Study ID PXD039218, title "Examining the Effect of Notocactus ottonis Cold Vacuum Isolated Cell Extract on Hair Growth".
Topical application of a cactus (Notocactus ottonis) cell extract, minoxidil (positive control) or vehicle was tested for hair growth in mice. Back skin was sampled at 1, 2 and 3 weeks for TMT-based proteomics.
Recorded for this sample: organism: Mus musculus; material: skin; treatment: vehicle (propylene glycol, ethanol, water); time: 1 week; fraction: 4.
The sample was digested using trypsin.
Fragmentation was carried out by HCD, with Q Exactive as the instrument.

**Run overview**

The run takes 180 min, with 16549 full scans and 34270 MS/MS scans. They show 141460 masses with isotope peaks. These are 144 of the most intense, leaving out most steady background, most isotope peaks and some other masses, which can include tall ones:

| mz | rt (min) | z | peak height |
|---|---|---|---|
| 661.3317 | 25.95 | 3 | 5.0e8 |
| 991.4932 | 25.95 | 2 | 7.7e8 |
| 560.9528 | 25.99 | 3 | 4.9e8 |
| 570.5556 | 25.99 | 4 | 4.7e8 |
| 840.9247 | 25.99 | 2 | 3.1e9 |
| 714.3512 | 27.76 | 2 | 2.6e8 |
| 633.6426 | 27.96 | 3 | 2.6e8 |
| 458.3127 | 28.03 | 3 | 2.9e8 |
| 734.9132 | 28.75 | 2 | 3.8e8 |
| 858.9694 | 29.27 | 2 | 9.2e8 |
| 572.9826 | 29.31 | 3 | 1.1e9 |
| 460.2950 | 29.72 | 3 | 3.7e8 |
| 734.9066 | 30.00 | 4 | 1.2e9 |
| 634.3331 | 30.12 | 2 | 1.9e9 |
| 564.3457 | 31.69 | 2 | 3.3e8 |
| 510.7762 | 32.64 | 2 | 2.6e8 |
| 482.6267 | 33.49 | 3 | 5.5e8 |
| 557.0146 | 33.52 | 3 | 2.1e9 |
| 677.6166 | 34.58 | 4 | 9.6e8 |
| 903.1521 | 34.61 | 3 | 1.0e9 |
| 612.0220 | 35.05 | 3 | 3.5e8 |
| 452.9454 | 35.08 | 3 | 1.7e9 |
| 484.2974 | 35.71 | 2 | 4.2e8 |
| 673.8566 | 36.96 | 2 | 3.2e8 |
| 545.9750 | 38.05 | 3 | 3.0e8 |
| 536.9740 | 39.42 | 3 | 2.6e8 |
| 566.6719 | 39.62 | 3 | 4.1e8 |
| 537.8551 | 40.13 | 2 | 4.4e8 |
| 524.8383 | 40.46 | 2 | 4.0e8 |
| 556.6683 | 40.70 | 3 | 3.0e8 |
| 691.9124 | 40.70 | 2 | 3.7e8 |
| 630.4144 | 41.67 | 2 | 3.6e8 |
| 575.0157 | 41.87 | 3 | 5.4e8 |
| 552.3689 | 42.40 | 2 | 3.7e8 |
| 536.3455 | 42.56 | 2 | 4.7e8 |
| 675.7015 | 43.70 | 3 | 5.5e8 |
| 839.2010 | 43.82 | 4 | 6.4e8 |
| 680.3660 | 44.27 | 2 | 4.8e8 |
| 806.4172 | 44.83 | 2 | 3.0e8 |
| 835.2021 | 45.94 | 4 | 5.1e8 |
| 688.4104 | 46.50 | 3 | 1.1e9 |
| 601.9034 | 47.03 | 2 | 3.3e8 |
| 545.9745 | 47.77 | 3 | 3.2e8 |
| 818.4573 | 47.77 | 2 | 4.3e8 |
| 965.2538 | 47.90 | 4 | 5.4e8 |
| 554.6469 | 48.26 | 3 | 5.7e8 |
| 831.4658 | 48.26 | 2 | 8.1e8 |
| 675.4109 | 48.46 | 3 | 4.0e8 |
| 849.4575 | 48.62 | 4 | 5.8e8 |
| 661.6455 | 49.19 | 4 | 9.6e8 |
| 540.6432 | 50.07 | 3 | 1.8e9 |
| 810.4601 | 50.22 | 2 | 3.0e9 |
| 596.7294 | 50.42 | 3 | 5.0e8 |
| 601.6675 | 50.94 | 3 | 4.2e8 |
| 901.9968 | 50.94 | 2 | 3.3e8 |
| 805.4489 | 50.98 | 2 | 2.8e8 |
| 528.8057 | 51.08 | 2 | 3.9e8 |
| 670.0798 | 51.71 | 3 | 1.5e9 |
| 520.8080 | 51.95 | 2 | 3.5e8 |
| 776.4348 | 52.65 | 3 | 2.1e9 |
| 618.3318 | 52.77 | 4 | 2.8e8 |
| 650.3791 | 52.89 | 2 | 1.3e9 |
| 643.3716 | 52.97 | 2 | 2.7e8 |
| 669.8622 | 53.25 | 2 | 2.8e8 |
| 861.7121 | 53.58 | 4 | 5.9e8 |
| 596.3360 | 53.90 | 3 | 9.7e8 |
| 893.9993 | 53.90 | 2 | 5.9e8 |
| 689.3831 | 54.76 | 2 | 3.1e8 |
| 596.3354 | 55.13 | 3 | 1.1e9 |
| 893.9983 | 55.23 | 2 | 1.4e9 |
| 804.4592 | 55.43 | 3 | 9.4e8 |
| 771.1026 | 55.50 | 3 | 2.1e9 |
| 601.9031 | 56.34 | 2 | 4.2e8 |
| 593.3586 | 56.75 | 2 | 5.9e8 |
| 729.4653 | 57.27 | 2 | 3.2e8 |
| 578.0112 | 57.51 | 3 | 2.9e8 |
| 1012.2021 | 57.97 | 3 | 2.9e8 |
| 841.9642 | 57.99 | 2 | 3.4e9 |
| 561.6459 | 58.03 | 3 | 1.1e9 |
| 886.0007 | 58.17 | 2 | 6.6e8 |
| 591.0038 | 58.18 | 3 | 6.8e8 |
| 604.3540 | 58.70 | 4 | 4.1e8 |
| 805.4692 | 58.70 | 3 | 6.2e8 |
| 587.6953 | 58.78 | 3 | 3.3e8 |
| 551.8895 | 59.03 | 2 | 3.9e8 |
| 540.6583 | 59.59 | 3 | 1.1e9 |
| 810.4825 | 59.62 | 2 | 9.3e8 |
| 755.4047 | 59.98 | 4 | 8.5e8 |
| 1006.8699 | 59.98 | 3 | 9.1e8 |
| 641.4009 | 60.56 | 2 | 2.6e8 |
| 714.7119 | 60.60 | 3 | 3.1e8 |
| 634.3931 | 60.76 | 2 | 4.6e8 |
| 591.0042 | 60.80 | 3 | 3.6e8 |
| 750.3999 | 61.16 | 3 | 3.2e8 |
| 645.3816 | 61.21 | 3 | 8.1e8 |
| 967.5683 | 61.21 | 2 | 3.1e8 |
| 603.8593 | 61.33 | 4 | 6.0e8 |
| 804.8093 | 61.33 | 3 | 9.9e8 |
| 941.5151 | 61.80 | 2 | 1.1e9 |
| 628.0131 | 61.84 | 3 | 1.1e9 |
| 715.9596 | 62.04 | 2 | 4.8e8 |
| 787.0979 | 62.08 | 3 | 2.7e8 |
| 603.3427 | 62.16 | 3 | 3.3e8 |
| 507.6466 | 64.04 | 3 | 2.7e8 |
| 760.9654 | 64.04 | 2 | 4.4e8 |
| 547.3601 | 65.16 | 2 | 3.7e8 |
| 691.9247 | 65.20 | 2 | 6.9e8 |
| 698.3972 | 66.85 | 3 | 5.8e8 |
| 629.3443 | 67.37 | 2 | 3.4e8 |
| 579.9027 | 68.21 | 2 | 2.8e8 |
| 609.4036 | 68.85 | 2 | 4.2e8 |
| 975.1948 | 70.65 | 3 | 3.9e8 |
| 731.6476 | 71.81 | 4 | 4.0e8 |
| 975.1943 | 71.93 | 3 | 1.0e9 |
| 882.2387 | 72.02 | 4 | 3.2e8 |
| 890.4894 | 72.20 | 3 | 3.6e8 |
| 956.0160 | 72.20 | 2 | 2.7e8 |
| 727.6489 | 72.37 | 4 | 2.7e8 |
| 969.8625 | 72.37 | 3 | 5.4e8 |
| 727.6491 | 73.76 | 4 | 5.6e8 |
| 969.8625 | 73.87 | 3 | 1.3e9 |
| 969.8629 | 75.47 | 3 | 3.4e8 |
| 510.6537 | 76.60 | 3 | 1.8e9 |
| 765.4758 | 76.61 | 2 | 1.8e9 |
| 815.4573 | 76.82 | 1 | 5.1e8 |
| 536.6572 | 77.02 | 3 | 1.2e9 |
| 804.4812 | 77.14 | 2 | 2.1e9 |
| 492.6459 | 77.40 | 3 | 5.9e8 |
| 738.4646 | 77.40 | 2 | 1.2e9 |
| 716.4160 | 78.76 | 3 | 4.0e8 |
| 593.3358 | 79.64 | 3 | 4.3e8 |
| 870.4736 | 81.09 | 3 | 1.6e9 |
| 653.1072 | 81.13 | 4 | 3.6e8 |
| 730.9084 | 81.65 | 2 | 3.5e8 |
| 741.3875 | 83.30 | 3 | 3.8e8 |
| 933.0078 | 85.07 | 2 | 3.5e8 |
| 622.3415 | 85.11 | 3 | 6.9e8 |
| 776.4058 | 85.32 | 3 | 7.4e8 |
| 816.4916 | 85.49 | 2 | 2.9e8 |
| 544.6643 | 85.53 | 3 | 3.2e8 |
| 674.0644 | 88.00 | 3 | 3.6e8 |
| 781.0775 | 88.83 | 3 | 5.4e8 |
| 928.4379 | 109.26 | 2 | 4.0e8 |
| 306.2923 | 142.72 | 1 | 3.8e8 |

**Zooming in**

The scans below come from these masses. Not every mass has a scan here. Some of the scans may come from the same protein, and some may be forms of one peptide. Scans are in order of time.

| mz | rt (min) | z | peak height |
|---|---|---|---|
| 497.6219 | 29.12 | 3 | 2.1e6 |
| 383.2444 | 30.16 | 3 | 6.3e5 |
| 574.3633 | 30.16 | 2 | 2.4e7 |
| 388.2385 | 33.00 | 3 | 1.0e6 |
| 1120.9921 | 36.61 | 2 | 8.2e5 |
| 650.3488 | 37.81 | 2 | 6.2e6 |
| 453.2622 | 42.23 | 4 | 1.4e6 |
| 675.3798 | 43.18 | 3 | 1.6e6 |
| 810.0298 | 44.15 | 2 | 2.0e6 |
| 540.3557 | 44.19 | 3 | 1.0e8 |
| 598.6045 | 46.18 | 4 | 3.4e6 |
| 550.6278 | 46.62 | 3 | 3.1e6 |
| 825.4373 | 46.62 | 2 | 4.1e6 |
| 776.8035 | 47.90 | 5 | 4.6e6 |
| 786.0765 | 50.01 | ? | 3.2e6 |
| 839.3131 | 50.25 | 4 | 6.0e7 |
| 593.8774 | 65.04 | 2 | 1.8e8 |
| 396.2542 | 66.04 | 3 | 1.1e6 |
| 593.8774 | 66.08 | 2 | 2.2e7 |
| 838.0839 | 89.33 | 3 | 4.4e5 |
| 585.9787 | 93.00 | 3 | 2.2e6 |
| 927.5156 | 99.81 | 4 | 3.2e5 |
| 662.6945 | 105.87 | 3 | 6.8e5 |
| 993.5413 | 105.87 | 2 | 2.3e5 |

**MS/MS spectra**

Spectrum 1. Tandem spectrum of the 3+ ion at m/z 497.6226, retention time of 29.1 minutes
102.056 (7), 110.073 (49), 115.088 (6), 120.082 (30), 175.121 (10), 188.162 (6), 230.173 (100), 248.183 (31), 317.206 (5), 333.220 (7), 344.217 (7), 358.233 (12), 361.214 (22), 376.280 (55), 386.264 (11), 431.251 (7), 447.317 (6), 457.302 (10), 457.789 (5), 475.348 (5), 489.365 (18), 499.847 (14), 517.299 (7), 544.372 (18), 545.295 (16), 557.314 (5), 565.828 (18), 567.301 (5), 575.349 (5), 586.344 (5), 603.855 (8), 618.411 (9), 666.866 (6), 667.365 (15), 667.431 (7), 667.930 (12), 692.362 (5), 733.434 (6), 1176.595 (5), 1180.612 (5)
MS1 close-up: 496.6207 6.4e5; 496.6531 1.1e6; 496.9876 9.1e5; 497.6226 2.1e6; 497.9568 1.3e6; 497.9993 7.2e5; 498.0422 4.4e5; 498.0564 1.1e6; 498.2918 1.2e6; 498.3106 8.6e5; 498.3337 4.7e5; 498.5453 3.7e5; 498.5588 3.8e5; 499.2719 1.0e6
Leading candidate: (tmt)-MPSGRDELK(tmt) (prob. 99%)
Marked peaks: 376.280 = y1+, 489.365 = y2+, 618.411 = y3+, 733.434 = y4+, 517.299 = y7++, 565.828 = y8++, 361.214 = b1+, 545.295 = b3+, 557.314 = y8-NH3++, 333.220 = a1+, 102.056 = imm. E, 230.173 = cleaved tag

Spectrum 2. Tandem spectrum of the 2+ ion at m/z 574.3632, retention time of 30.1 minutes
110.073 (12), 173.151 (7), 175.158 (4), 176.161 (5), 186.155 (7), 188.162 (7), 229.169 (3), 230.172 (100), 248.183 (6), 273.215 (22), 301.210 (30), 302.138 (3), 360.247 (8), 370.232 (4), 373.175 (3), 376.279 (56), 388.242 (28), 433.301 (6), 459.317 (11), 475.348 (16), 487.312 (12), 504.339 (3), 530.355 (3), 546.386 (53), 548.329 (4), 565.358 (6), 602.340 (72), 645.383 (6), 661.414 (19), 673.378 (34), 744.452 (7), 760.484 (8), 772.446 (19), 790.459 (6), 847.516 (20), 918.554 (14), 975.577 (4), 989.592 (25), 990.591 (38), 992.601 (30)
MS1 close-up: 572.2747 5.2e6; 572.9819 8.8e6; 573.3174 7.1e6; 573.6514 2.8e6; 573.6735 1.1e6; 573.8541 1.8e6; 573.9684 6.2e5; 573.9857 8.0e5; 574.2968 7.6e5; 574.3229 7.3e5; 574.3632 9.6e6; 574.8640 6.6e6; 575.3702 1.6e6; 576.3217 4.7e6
Leading candidate: (tmt)-ASVDAVK(tmt) (prob. 99%)
Marked peaks: 376.279 = y1+, 475.348 = y2+, 546.386 = y3+, 661.414 = y4+, 760.484 = y5+, 847.516 = y6+, 301.210 = b1+, 388.242 = b2+, 487.312 = b3+, 602.340 = b4+, 673.378 = b5+, 772.446 = b6+, 370.232 = b2-H2O+, 273.215 = a1+, 360.247 = a2+, 459.317 = a3+, 645.383 = a5+, 744.452 = a6+, 565.358 = parent-H2O++, 302.138 = internal SVD, 373.175 = internal SVDA, 230.172 = cleaved tag

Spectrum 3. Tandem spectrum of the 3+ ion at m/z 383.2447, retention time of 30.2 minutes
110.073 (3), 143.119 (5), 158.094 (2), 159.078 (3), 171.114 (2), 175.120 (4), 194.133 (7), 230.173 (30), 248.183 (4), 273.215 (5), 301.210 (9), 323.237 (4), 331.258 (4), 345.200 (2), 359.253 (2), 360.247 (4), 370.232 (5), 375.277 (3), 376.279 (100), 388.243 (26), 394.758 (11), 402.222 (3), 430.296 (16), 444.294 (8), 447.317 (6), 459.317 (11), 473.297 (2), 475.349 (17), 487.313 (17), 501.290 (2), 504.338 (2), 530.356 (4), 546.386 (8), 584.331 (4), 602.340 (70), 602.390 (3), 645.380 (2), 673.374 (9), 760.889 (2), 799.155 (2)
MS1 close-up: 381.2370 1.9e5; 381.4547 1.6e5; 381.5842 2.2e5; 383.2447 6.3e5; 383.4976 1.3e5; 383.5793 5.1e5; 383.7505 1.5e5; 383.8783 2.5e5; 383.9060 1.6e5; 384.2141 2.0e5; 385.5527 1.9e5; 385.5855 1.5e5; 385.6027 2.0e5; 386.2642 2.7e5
Same neutral mass as scan 2, at another charge and at about the same time. The peaks in common include that scan's b1+, b2+, b3+, b4+, b5+, y1+, y2+ and y3+.
Leading candidate: (tmt)-ASVDAVK(tmt) (prob. 99%)
Marked peaks: 376.279 = y1+, 475.349 = y2+, 546.386 = y3+, 301.210 = b1+, 388.243 = b2+, 487.313 = b3+, 602.340 = b4+, 673.374 = b5+, 359.253 = y1-NH3+, 370.232 = b2-H2O+, 584.331 = b4-H2O+, 273.215 = a1+, 360.247 = a2+, 459.317 = a3+, 645.380 = a5+, 143.119 = internal AV-CO, 171.114 = internal AV, 230.173 = cleaved tag

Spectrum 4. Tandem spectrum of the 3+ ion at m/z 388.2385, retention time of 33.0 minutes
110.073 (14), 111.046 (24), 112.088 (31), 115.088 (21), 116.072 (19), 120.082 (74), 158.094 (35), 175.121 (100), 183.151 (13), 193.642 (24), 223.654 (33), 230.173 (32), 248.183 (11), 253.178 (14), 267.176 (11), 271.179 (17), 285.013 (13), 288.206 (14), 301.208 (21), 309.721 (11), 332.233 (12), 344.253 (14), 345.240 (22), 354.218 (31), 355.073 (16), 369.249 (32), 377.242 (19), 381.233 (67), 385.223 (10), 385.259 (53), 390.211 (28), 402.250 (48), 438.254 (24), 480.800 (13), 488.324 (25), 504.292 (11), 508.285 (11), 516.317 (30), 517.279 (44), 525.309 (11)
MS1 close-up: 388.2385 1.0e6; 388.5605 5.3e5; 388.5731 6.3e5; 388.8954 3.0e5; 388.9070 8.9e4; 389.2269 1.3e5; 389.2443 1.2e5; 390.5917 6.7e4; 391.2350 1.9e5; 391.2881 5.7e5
Leading candidate: (tmt)-RFIDNLR (prob. 99%)
Marked peaks: 175.121 = y1+, 288.206 = y2+, 402.250 = y3+, 517.279 = y4+, 193.642 = b1++, 267.176 = b2++, 381.233 = b4++, 438.254 = b5++, 158.094 = y1-NH3+, 271.179 = y2-NH3+, 385.223 = y3-NH3+, 516.317 = b2-NH3+, 112.088 = imm. R-NH3, 120.082 = imm. F, 230.173 = cleaved tag

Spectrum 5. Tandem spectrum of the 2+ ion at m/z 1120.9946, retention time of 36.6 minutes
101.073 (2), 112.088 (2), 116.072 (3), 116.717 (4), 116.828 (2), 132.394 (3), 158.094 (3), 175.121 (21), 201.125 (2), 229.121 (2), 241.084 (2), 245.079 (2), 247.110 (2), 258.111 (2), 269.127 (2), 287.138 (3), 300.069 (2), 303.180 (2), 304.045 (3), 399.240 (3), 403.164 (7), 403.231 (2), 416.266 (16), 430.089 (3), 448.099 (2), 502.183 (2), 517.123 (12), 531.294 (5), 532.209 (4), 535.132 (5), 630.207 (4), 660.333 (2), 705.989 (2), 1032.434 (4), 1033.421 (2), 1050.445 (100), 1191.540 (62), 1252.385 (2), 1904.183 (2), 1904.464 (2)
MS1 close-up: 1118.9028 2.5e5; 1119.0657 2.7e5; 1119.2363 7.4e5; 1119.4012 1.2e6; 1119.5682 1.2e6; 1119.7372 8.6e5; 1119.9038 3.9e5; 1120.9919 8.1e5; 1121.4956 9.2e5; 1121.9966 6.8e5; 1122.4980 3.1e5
Leading candidate: (tmt)-EYC(cam)GSHSVGEGAC(cam)WEQR (prob. 60%)
Marked peaks: 175.121 = y1+, 303.180 = y2+, 1191.540 = y10+, 1050.445 = b7+, 158.094 = y1-NH3+, 1032.434 = b7-H2O+, 258.111 = internal EQ, 112.088 = imm. R-NH3

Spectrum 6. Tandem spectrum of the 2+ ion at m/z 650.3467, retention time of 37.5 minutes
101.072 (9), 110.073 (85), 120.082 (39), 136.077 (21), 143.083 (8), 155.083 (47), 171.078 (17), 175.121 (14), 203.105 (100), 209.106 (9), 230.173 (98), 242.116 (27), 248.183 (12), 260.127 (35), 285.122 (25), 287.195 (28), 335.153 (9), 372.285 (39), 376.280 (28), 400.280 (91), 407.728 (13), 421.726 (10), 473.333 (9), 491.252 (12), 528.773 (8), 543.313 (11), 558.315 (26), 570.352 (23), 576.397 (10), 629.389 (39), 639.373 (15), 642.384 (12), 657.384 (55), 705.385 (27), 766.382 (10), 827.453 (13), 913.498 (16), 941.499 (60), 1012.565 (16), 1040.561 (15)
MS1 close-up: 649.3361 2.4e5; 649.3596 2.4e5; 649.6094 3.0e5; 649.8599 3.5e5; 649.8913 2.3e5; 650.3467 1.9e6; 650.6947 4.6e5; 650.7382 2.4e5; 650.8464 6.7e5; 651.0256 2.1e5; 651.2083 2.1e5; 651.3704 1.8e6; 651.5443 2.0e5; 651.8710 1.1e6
Leading candidate: no peptide assigned

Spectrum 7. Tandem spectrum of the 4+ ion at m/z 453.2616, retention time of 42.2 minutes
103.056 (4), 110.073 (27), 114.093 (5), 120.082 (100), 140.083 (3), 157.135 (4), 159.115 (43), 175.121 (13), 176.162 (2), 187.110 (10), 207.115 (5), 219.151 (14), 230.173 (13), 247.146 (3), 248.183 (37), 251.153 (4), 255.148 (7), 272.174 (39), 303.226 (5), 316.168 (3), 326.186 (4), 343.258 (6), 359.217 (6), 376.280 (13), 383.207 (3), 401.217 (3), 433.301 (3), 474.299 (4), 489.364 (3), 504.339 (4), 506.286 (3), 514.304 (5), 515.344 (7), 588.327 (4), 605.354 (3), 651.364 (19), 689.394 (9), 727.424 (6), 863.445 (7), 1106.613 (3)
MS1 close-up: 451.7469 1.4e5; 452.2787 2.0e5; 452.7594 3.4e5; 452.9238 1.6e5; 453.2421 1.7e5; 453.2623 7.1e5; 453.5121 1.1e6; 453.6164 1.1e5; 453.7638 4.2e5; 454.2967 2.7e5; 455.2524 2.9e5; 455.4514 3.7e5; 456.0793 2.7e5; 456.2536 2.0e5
Leading candidate: (tmt)-VFSVAITPDHLEPR (prob. 90%)
Marked peaks: 175.121 = y1+, 272.174 = y2+, 401.217 = y3+, 514.304 = y4+, 651.364 = y5+, 326.186 = y5++, 863.445 = y7+, 255.148 = y2-NH3+, 383.207 = y3-H2O+, 159.115 = internal SV-CO, 187.110 = internal SV, 251.153 = internal HL, 110.073 = imm. H, 120.082 = imm. F, 230.173 = cleaved tag

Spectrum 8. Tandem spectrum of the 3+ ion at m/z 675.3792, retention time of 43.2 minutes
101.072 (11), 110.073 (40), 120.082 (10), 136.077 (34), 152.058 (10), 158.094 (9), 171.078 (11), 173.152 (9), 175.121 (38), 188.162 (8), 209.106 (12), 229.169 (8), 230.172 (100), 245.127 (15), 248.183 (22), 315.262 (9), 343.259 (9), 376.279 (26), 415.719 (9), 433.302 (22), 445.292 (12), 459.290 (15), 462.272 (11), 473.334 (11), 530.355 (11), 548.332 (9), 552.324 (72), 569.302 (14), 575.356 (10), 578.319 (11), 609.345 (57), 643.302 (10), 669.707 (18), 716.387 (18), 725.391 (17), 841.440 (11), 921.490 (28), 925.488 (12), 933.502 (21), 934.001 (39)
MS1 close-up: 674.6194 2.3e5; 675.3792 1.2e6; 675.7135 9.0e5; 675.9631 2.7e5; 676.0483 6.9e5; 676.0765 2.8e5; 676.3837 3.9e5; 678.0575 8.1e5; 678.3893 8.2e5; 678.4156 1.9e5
Leading candidate: (tmt)-IK(tmt)GC(cam)ADNMTLTVSR (prob. 99%)
Marked peaks: 175.121 = y1+, 462.272 = y4+, 575.356 = y5+, 921.490 = y8+, 841.440 = y13++, 343.259 = b1+, 459.290 = b4++, 552.324 = b6++, 609.345 = b7++, 725.391 = b9++, 158.094 = y1-NH3+, 245.127 = y2-NH3+, 716.387 = b9-H2O++, 315.262 = a1+, 669.707 = parent-NH3+++, 230.172 = cleaved tag

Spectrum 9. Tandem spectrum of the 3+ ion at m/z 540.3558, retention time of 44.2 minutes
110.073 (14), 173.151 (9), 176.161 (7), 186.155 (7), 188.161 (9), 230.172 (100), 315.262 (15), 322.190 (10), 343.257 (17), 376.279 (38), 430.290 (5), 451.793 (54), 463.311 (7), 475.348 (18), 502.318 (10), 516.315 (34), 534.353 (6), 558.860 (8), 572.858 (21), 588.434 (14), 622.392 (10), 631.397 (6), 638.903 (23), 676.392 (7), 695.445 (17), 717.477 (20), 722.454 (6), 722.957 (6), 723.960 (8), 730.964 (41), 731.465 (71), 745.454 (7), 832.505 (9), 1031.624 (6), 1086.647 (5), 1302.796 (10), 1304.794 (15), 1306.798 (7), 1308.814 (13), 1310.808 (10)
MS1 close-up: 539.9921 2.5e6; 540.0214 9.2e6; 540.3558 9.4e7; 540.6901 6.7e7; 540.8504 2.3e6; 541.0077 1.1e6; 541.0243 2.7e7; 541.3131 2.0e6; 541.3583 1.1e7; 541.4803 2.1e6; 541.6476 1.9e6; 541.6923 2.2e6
Leading candidate: (tmt)-LSK(tmt)DELVK(tmt) (prob. 99%)
Marked peaks: 376.279 = y1+, 475.348 = y2+, 588.434 = y3+, 717.477 = y4+, 832.505 = y5+, 638.903 = y7++, 343.257 = b1+, 430.290 = b2+, 451.793 = b4++, 1031.624 = b5+, 516.315 = b5++, 572.858 = b6++, 622.392 = b7++, 315.262 = a1+, 534.353 = parent-H2O+++, 230.172 = cleaved tag

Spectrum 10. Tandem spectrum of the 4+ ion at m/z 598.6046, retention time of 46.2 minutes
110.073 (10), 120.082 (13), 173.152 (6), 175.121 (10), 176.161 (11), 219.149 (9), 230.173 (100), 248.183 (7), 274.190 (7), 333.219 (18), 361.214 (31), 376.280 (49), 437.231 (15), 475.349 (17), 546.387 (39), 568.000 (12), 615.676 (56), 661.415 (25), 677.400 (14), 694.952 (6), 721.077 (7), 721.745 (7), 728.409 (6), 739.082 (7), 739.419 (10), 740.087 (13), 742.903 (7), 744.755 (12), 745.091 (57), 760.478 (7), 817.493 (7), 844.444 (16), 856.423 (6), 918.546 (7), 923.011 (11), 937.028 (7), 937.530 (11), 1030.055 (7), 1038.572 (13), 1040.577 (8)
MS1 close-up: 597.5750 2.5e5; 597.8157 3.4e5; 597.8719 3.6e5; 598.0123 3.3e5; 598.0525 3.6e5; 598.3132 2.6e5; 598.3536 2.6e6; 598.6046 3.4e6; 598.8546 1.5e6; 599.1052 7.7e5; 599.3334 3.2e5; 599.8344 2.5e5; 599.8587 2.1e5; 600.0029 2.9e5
Leading candidate: (tmt)-MPSGRDELK(tmt)ASVDAVK(tmt) picked at isotope +1 (prob. 99%)
Marked peaks: 376.280 = y1+, 475.349 = y2+, 546.387 = y3+, 661.415 = y4+, 760.478 = y5+, 694.952 = y9++, 677.400 = y15+++, 361.214 = b1+, 437.231 = b6++, 923.011 = b13++, 615.676 = b13+++, 856.423 = b6-NH3+, 728.409 = b9-NH3++, 333.219 = a1+, 230.173 = cleaved tag

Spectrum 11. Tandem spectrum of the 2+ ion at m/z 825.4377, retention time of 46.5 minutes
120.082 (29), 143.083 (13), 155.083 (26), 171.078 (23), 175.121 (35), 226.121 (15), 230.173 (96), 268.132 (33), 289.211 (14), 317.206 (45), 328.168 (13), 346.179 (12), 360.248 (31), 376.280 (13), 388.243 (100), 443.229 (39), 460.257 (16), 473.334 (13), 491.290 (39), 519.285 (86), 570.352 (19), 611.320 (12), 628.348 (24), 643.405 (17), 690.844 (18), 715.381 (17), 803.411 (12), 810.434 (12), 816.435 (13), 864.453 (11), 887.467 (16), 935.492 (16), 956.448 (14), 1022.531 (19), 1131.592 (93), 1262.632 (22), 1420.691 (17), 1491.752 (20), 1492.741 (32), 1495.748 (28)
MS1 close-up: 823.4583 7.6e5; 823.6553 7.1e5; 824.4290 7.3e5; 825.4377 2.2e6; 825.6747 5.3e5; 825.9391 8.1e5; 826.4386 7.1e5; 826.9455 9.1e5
Leading candidate: (tmt)-SAMPFTASPAPSTR (prob. 99%)
Marked peaks: 175.121 = y1+, 460.257 = y4+, 628.348 = y6+, 715.381 = y7+, 887.467 = y9+, 1131.592 = y11+, 1262.632 = y12+, 317.206 = b1+, 388.243 = b2+, 519.285 = b3+, 864.453 = b6+, 935.492 = b7+, 1022.531 = b8+, 346.179 = y3-NH3+, 443.229 = y4-NH3+, 611.320 = y6-NH3+, 289.211 = a1+, 360.248 = a2+, 491.290 = a3+, 816.435 = parent-H2O++, 120.082 = imm. F, 230.173 = cleaved tag

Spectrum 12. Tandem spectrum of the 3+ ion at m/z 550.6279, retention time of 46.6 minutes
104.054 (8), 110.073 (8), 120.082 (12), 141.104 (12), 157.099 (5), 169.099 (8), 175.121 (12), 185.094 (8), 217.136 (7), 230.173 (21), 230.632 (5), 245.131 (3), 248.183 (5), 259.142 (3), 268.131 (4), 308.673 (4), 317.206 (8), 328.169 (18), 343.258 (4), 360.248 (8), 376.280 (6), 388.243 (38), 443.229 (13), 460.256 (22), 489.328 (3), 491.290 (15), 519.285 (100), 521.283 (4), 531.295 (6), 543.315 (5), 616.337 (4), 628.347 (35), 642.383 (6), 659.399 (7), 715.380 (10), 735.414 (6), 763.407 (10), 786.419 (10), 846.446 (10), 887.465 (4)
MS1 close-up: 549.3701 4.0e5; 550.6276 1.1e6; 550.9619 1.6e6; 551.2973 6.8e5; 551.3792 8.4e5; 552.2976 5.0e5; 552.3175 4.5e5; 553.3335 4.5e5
Same neutral mass as scan 11, at another charge and at about the same time. The peaks in common include that scan's b1+, b2+, b3+, y1+, y4+, y6+, y7+ and y9+.
Leading candidate: (tmt)-SAMPFTASPAPSTR (prob. 99%)
Marked peaks: 175.121 = y1+, 460.256 = y4+, 230.632 = y4++, 531.295 = y5+, 628.347 = y6+, 715.380 = y7+, 786.419 = y8+, 887.465 = y9+, 317.206 = b1+, 388.243 = b2+, 519.285 = b3+, 616.337 = b4+, 763.407 = b5+, 259.142 = y2-NH3+, 443.229 = y4-NH3+, 846.446 = b6-H2O+, 360.248 = a2+, 491.290 = a3+, 735.414 = a5+, 141.104 = internal PA-CO, 157.099 = internal SP-CO, 169.099 = internal PA, 185.094 = internal SP, 217.136 = internal PF-CO, 245.131 = internal PF, 104.054 = imm. M, 120.082 = imm. F, 230.173 = cleaved tag

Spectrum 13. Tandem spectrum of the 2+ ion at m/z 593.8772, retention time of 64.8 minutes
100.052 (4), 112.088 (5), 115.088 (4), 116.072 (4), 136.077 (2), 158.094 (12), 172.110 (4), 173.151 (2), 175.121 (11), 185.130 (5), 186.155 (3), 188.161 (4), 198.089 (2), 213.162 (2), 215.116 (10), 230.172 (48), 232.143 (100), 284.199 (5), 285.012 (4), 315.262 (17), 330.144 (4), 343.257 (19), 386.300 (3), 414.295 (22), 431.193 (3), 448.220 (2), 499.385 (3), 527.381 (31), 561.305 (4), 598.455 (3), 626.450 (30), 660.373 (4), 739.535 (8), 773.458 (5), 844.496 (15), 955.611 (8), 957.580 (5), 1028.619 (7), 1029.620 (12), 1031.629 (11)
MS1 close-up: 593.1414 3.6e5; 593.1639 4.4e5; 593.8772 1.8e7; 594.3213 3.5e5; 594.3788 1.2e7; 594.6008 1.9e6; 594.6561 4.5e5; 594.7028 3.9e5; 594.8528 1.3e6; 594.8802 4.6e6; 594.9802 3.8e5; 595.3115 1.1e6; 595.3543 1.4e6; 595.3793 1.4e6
Leading candidate: (tmt)-IALVITDGR (prob. 99%)
Marked peaks: 175.121 = y1+, 232.143 = y2+, 448.220 = y4+, 561.305 = y5+, 660.373 = y6+, 773.458 = y7+, 844.496 = y8+, 343.257 = b1+, 414.295 = b2+, 527.381 = b3+, 626.450 = b4+, 739.535 = b5+, 955.611 = b7+, 158.094 = y1-NH3+, 215.116 = y2-NH3+, 330.144 = y3-NH3+, 431.193 = y4-NH3+, 315.262 = a1+, 386.300 = a2+, 499.385 = a3+, 598.455 = a4+, 185.130 = internal AL, 213.162 = internal LV, 284.199 = internal ALV, 112.088 = imm. R-NH3, 230.172 = cleaved tag

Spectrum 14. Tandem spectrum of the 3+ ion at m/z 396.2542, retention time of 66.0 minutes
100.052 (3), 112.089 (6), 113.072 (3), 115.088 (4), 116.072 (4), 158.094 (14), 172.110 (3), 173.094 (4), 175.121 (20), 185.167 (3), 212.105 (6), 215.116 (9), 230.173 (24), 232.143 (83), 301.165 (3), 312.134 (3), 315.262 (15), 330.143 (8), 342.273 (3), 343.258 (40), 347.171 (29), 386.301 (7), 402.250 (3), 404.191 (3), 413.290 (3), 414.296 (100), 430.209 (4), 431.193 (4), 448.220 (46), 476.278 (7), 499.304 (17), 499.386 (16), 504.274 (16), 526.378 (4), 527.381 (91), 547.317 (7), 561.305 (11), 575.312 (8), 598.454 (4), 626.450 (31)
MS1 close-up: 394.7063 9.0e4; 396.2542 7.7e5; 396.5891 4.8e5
The same neutral mass as scan 13, in a different charge state. Recurring here: that scan's b1+, b2+, b3+, b4+, y1+, y2+, y4+ and y5+.
Leading candidate: (tmt)-IALVITDGR (prob. 99%)
Marked peaks: 175.121 = y1+, 232.143 = y2+, 347.171 = y3+, 448.220 = y4+, 561.305 = y5+, 343.258 = b1+, 414.296 = b2+, 527.381 = b3+, 626.450 = b4+, 158.094 = y1-NH3+, 215.116 = y2-NH3+, 330.143 = y3-NH3+, 430.209 = y4-H2O+, 431.193 = y4-NH3+, 315.262 = a1+, 386.301 = a2+, 499.386 = a3+, 598.454 = a4+, 112.089 = imm. R-NH3, 230.173 = cleaved tag

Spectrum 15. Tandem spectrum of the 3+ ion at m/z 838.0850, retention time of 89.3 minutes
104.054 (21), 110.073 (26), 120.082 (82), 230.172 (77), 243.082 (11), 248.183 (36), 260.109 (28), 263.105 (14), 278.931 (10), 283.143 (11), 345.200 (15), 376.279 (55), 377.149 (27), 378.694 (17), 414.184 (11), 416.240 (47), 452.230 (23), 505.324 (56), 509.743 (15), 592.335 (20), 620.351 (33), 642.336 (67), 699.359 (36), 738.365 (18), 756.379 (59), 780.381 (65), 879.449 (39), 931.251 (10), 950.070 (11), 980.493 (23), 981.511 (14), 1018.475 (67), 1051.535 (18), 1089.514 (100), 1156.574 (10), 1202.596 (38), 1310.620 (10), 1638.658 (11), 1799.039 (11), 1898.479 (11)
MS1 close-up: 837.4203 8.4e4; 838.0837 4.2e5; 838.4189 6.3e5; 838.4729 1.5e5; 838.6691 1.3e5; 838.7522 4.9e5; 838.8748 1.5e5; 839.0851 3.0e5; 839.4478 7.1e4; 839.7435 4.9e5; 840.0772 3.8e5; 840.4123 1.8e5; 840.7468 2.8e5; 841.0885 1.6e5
Leading candidate: (tmt)-DAPEGGFDAIMQATVC(cam)DEK(tmt) (prob. 99%)
Marked peaks: 376.279 = y1+, 505.324 = y2+, 620.351 = y3+, 780.381 = y4+, 879.449 = y5+, 980.493 = y6+, 1051.535 = y7+, 345.200 = b1+, 416.240 = b2+, 642.336 = b4+, 699.359 = b5+, 756.379 = b6+, 1018.475 = b8+, 1089.514 = b9+, 1202.596 = b10+, 738.365 = b6-H2O+, 260.109 = internal MQ, 263.105 = internal FD, 377.149 = internal GGFD, 104.054 = imm. M, 120.082 = imm. F, 230.172 = cleaved tag

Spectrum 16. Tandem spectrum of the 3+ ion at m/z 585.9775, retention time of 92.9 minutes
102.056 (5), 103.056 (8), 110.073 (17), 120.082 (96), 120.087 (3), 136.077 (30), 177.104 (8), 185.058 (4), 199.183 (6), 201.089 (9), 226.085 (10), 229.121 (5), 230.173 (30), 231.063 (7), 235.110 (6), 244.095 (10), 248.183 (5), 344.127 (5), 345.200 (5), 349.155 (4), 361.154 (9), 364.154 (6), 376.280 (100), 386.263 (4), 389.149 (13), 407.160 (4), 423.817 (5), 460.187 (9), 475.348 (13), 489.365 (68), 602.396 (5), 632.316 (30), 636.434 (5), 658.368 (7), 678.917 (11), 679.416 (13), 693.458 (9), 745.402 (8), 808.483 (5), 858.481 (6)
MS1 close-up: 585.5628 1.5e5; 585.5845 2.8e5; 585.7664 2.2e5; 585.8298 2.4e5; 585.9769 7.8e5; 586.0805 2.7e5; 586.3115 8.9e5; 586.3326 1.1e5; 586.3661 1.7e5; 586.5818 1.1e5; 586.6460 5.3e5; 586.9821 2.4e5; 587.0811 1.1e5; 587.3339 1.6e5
Leading candidate: ENYAELLDDGFLK(tmt) (prob. 99%)
Marked peaks: 376.280 = y1+, 489.365 = y2+, 636.434 = y3+, 693.458 = y4+, 808.483 = y5+, 244.095 = b2+, 407.160 = b3+, 226.085 = b2-H2O+, 389.149 = b3-H2O+, 460.187 = b4-H2O+, 102.056 = a1+, 201.089 = internal AE, 229.121 = internal LD, 231.063 = internal DD, 235.110 = internal YA, 349.155 = internal NYA, 364.154 = internal YAE, 120.082 = imm. F, 136.077 = imm. Y, 230.173 = cleaved tag

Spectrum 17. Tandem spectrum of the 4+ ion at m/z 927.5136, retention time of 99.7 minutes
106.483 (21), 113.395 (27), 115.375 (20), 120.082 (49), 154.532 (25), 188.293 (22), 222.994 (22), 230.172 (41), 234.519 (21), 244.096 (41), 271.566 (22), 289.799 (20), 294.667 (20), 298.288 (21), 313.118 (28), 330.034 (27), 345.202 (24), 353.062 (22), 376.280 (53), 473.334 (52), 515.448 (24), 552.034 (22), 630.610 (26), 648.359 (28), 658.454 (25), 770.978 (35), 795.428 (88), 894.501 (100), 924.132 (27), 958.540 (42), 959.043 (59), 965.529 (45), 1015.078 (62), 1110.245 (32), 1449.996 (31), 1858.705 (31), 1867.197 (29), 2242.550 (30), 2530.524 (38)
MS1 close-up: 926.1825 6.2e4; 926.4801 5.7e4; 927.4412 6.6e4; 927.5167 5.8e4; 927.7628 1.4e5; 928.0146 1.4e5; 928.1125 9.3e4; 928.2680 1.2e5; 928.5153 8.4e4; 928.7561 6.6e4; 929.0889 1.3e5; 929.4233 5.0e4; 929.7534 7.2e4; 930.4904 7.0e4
Leading candidate: (tmt)-DVFGFVAGSDQLNVISC(cam)QGLSQGRPGISLVK(tmt) (prob. 90%)
Marked peaks: 376.280 = y1+, 770.978 = y13++, 958.540 = y16++, 1015.078 = y17++, 345.202 = b1+, 648.359 = b4+, 795.428 = b5+, 894.501 = b6+, 965.529 = b7+, 120.082 = imm. F, 230.172 = cleaved tag, 959.043 = y16++ M+1

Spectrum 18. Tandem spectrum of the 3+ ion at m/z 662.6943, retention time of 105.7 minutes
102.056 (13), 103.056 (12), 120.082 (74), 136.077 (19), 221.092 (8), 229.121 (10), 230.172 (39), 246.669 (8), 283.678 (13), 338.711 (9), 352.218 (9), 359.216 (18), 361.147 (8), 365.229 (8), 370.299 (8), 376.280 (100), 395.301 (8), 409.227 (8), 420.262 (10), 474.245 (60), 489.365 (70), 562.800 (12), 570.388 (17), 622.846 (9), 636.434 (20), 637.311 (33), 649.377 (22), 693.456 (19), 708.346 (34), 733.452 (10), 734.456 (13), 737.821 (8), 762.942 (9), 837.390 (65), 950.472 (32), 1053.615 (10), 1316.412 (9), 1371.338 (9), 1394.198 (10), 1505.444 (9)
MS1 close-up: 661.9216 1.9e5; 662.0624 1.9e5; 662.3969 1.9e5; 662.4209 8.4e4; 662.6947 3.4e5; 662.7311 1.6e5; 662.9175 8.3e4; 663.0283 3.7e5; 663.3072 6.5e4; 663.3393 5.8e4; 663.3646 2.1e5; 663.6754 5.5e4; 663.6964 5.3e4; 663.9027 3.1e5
Relative to scan 16, this peptide measures about 230.15 Da heavier. Recurring here: that scan's y1+, y2+, y3+ and y4+. Moved by the same mass: that scan's b2+ to 474.245, b3+ to 637.311.
Leading candidate: (tmt)-EN(deam)YAELLDDGFLK(tmt) (prob. 99%)
Marked peaks: 376.280 = y1+, 489.365 = y2+, 636.434 = y3+, 693.456 = y4+, 359.216 = b1+, 474.245 = b2+, 637.311 = b3+, 708.346 = b4+, 837.390 = b5+, 950.472 = b6+, 229.121 = internal LD, 102.056 = imm. E, 120.082 = imm. F, 136.077 = imm. Y, 230.172 = cleaved tag

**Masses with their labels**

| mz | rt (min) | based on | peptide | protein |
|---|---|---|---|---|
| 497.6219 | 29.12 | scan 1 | (tmt)-MPSGRDELK(tmt) | Col6a1 |
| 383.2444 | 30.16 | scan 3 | (tmt)-ASVDAVK(tmt) | Col6a1 |
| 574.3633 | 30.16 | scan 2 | (tmt)-ASVDAVK(tmt) | Col6a1 |
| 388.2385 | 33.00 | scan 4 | (tmt)-RFIDNLR | Col6a1 |
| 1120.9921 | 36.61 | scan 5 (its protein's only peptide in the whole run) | (tmt)-EYC(cam)GSHSVGEGAC(cam)WEQR (uncertain) | Rdh16f2, if the peptide is right (rests on one peptide) |
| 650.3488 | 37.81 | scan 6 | unknown | - |
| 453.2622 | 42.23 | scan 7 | (tmt)-VFSVAITPDHLEPR | Col6a1 |
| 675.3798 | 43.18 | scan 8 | (tmt)-IK(tmt)GC(cam)ADNMTLTVSR | Pdlim1 |
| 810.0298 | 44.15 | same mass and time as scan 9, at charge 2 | (tmt)-LSK(tmt)DELVK(tmt) | Col6a1 |
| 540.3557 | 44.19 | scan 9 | (tmt)-LSK(tmt)DELVK(tmt) | Col6a1 |
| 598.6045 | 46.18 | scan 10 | (tmt)-MPSGRDELK(tmt)ASVDAVK(tmt) picked at isotope +1 | Col6a1 |
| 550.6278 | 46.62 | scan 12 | (tmt)-SAMPFTASPAPSTR | Pdlim1 |
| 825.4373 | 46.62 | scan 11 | (tmt)-SAMPFTASPAPSTR | Pdlim1 |
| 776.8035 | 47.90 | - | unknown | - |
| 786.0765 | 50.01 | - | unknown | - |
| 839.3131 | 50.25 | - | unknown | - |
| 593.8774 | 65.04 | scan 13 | (tmt)-IALVITDGR | Col6a1 |
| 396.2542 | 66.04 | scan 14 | (tmt)-IALVITDGR | Col6a1 |
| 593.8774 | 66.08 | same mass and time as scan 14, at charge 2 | (tmt)-IALVITDGR | Col6a1 |
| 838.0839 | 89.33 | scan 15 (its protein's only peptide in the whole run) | (tmt)-DAPEGGFDAIMQATVC(cam)DEK(tmt) | Itgb3 (rests on one peptide) |
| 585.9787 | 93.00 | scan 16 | ENYAELLDDGFLK(tmt) | Col6a1 |
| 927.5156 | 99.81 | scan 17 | (tmt)-DVFGFVAGSDQLNVISC(cam)QGLSQGRPGISLVK(tmt) | Col6a1 |
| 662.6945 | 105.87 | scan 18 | (tmt)-EN(deam)YAELLDDGFLK(tmt) | Col6a1 |
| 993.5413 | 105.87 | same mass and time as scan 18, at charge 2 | (tmt)-EN(deam)YAELLDDGFLK(tmt) | Col6a1 |

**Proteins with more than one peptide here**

- Scans 1, 2, 3, 4, 7, 9, 10, 13, 14, 16, 17 and 18: 9 peptides of Collagen alpha-1(VI) chain (Col6a1, Q04857, Mus musculus). These scans cover residues 67-73, 105-120, 185-198, 644-651, 722-730 and 757-800 of its 1025 residues.
- Scans 8, 11 and 12: 2 peptides of PDZ and LIM domain protein 1 (Pdlim1, O70400, Mus musculus). These scans cover residues 70-83 and 123-136 of its 327 residues.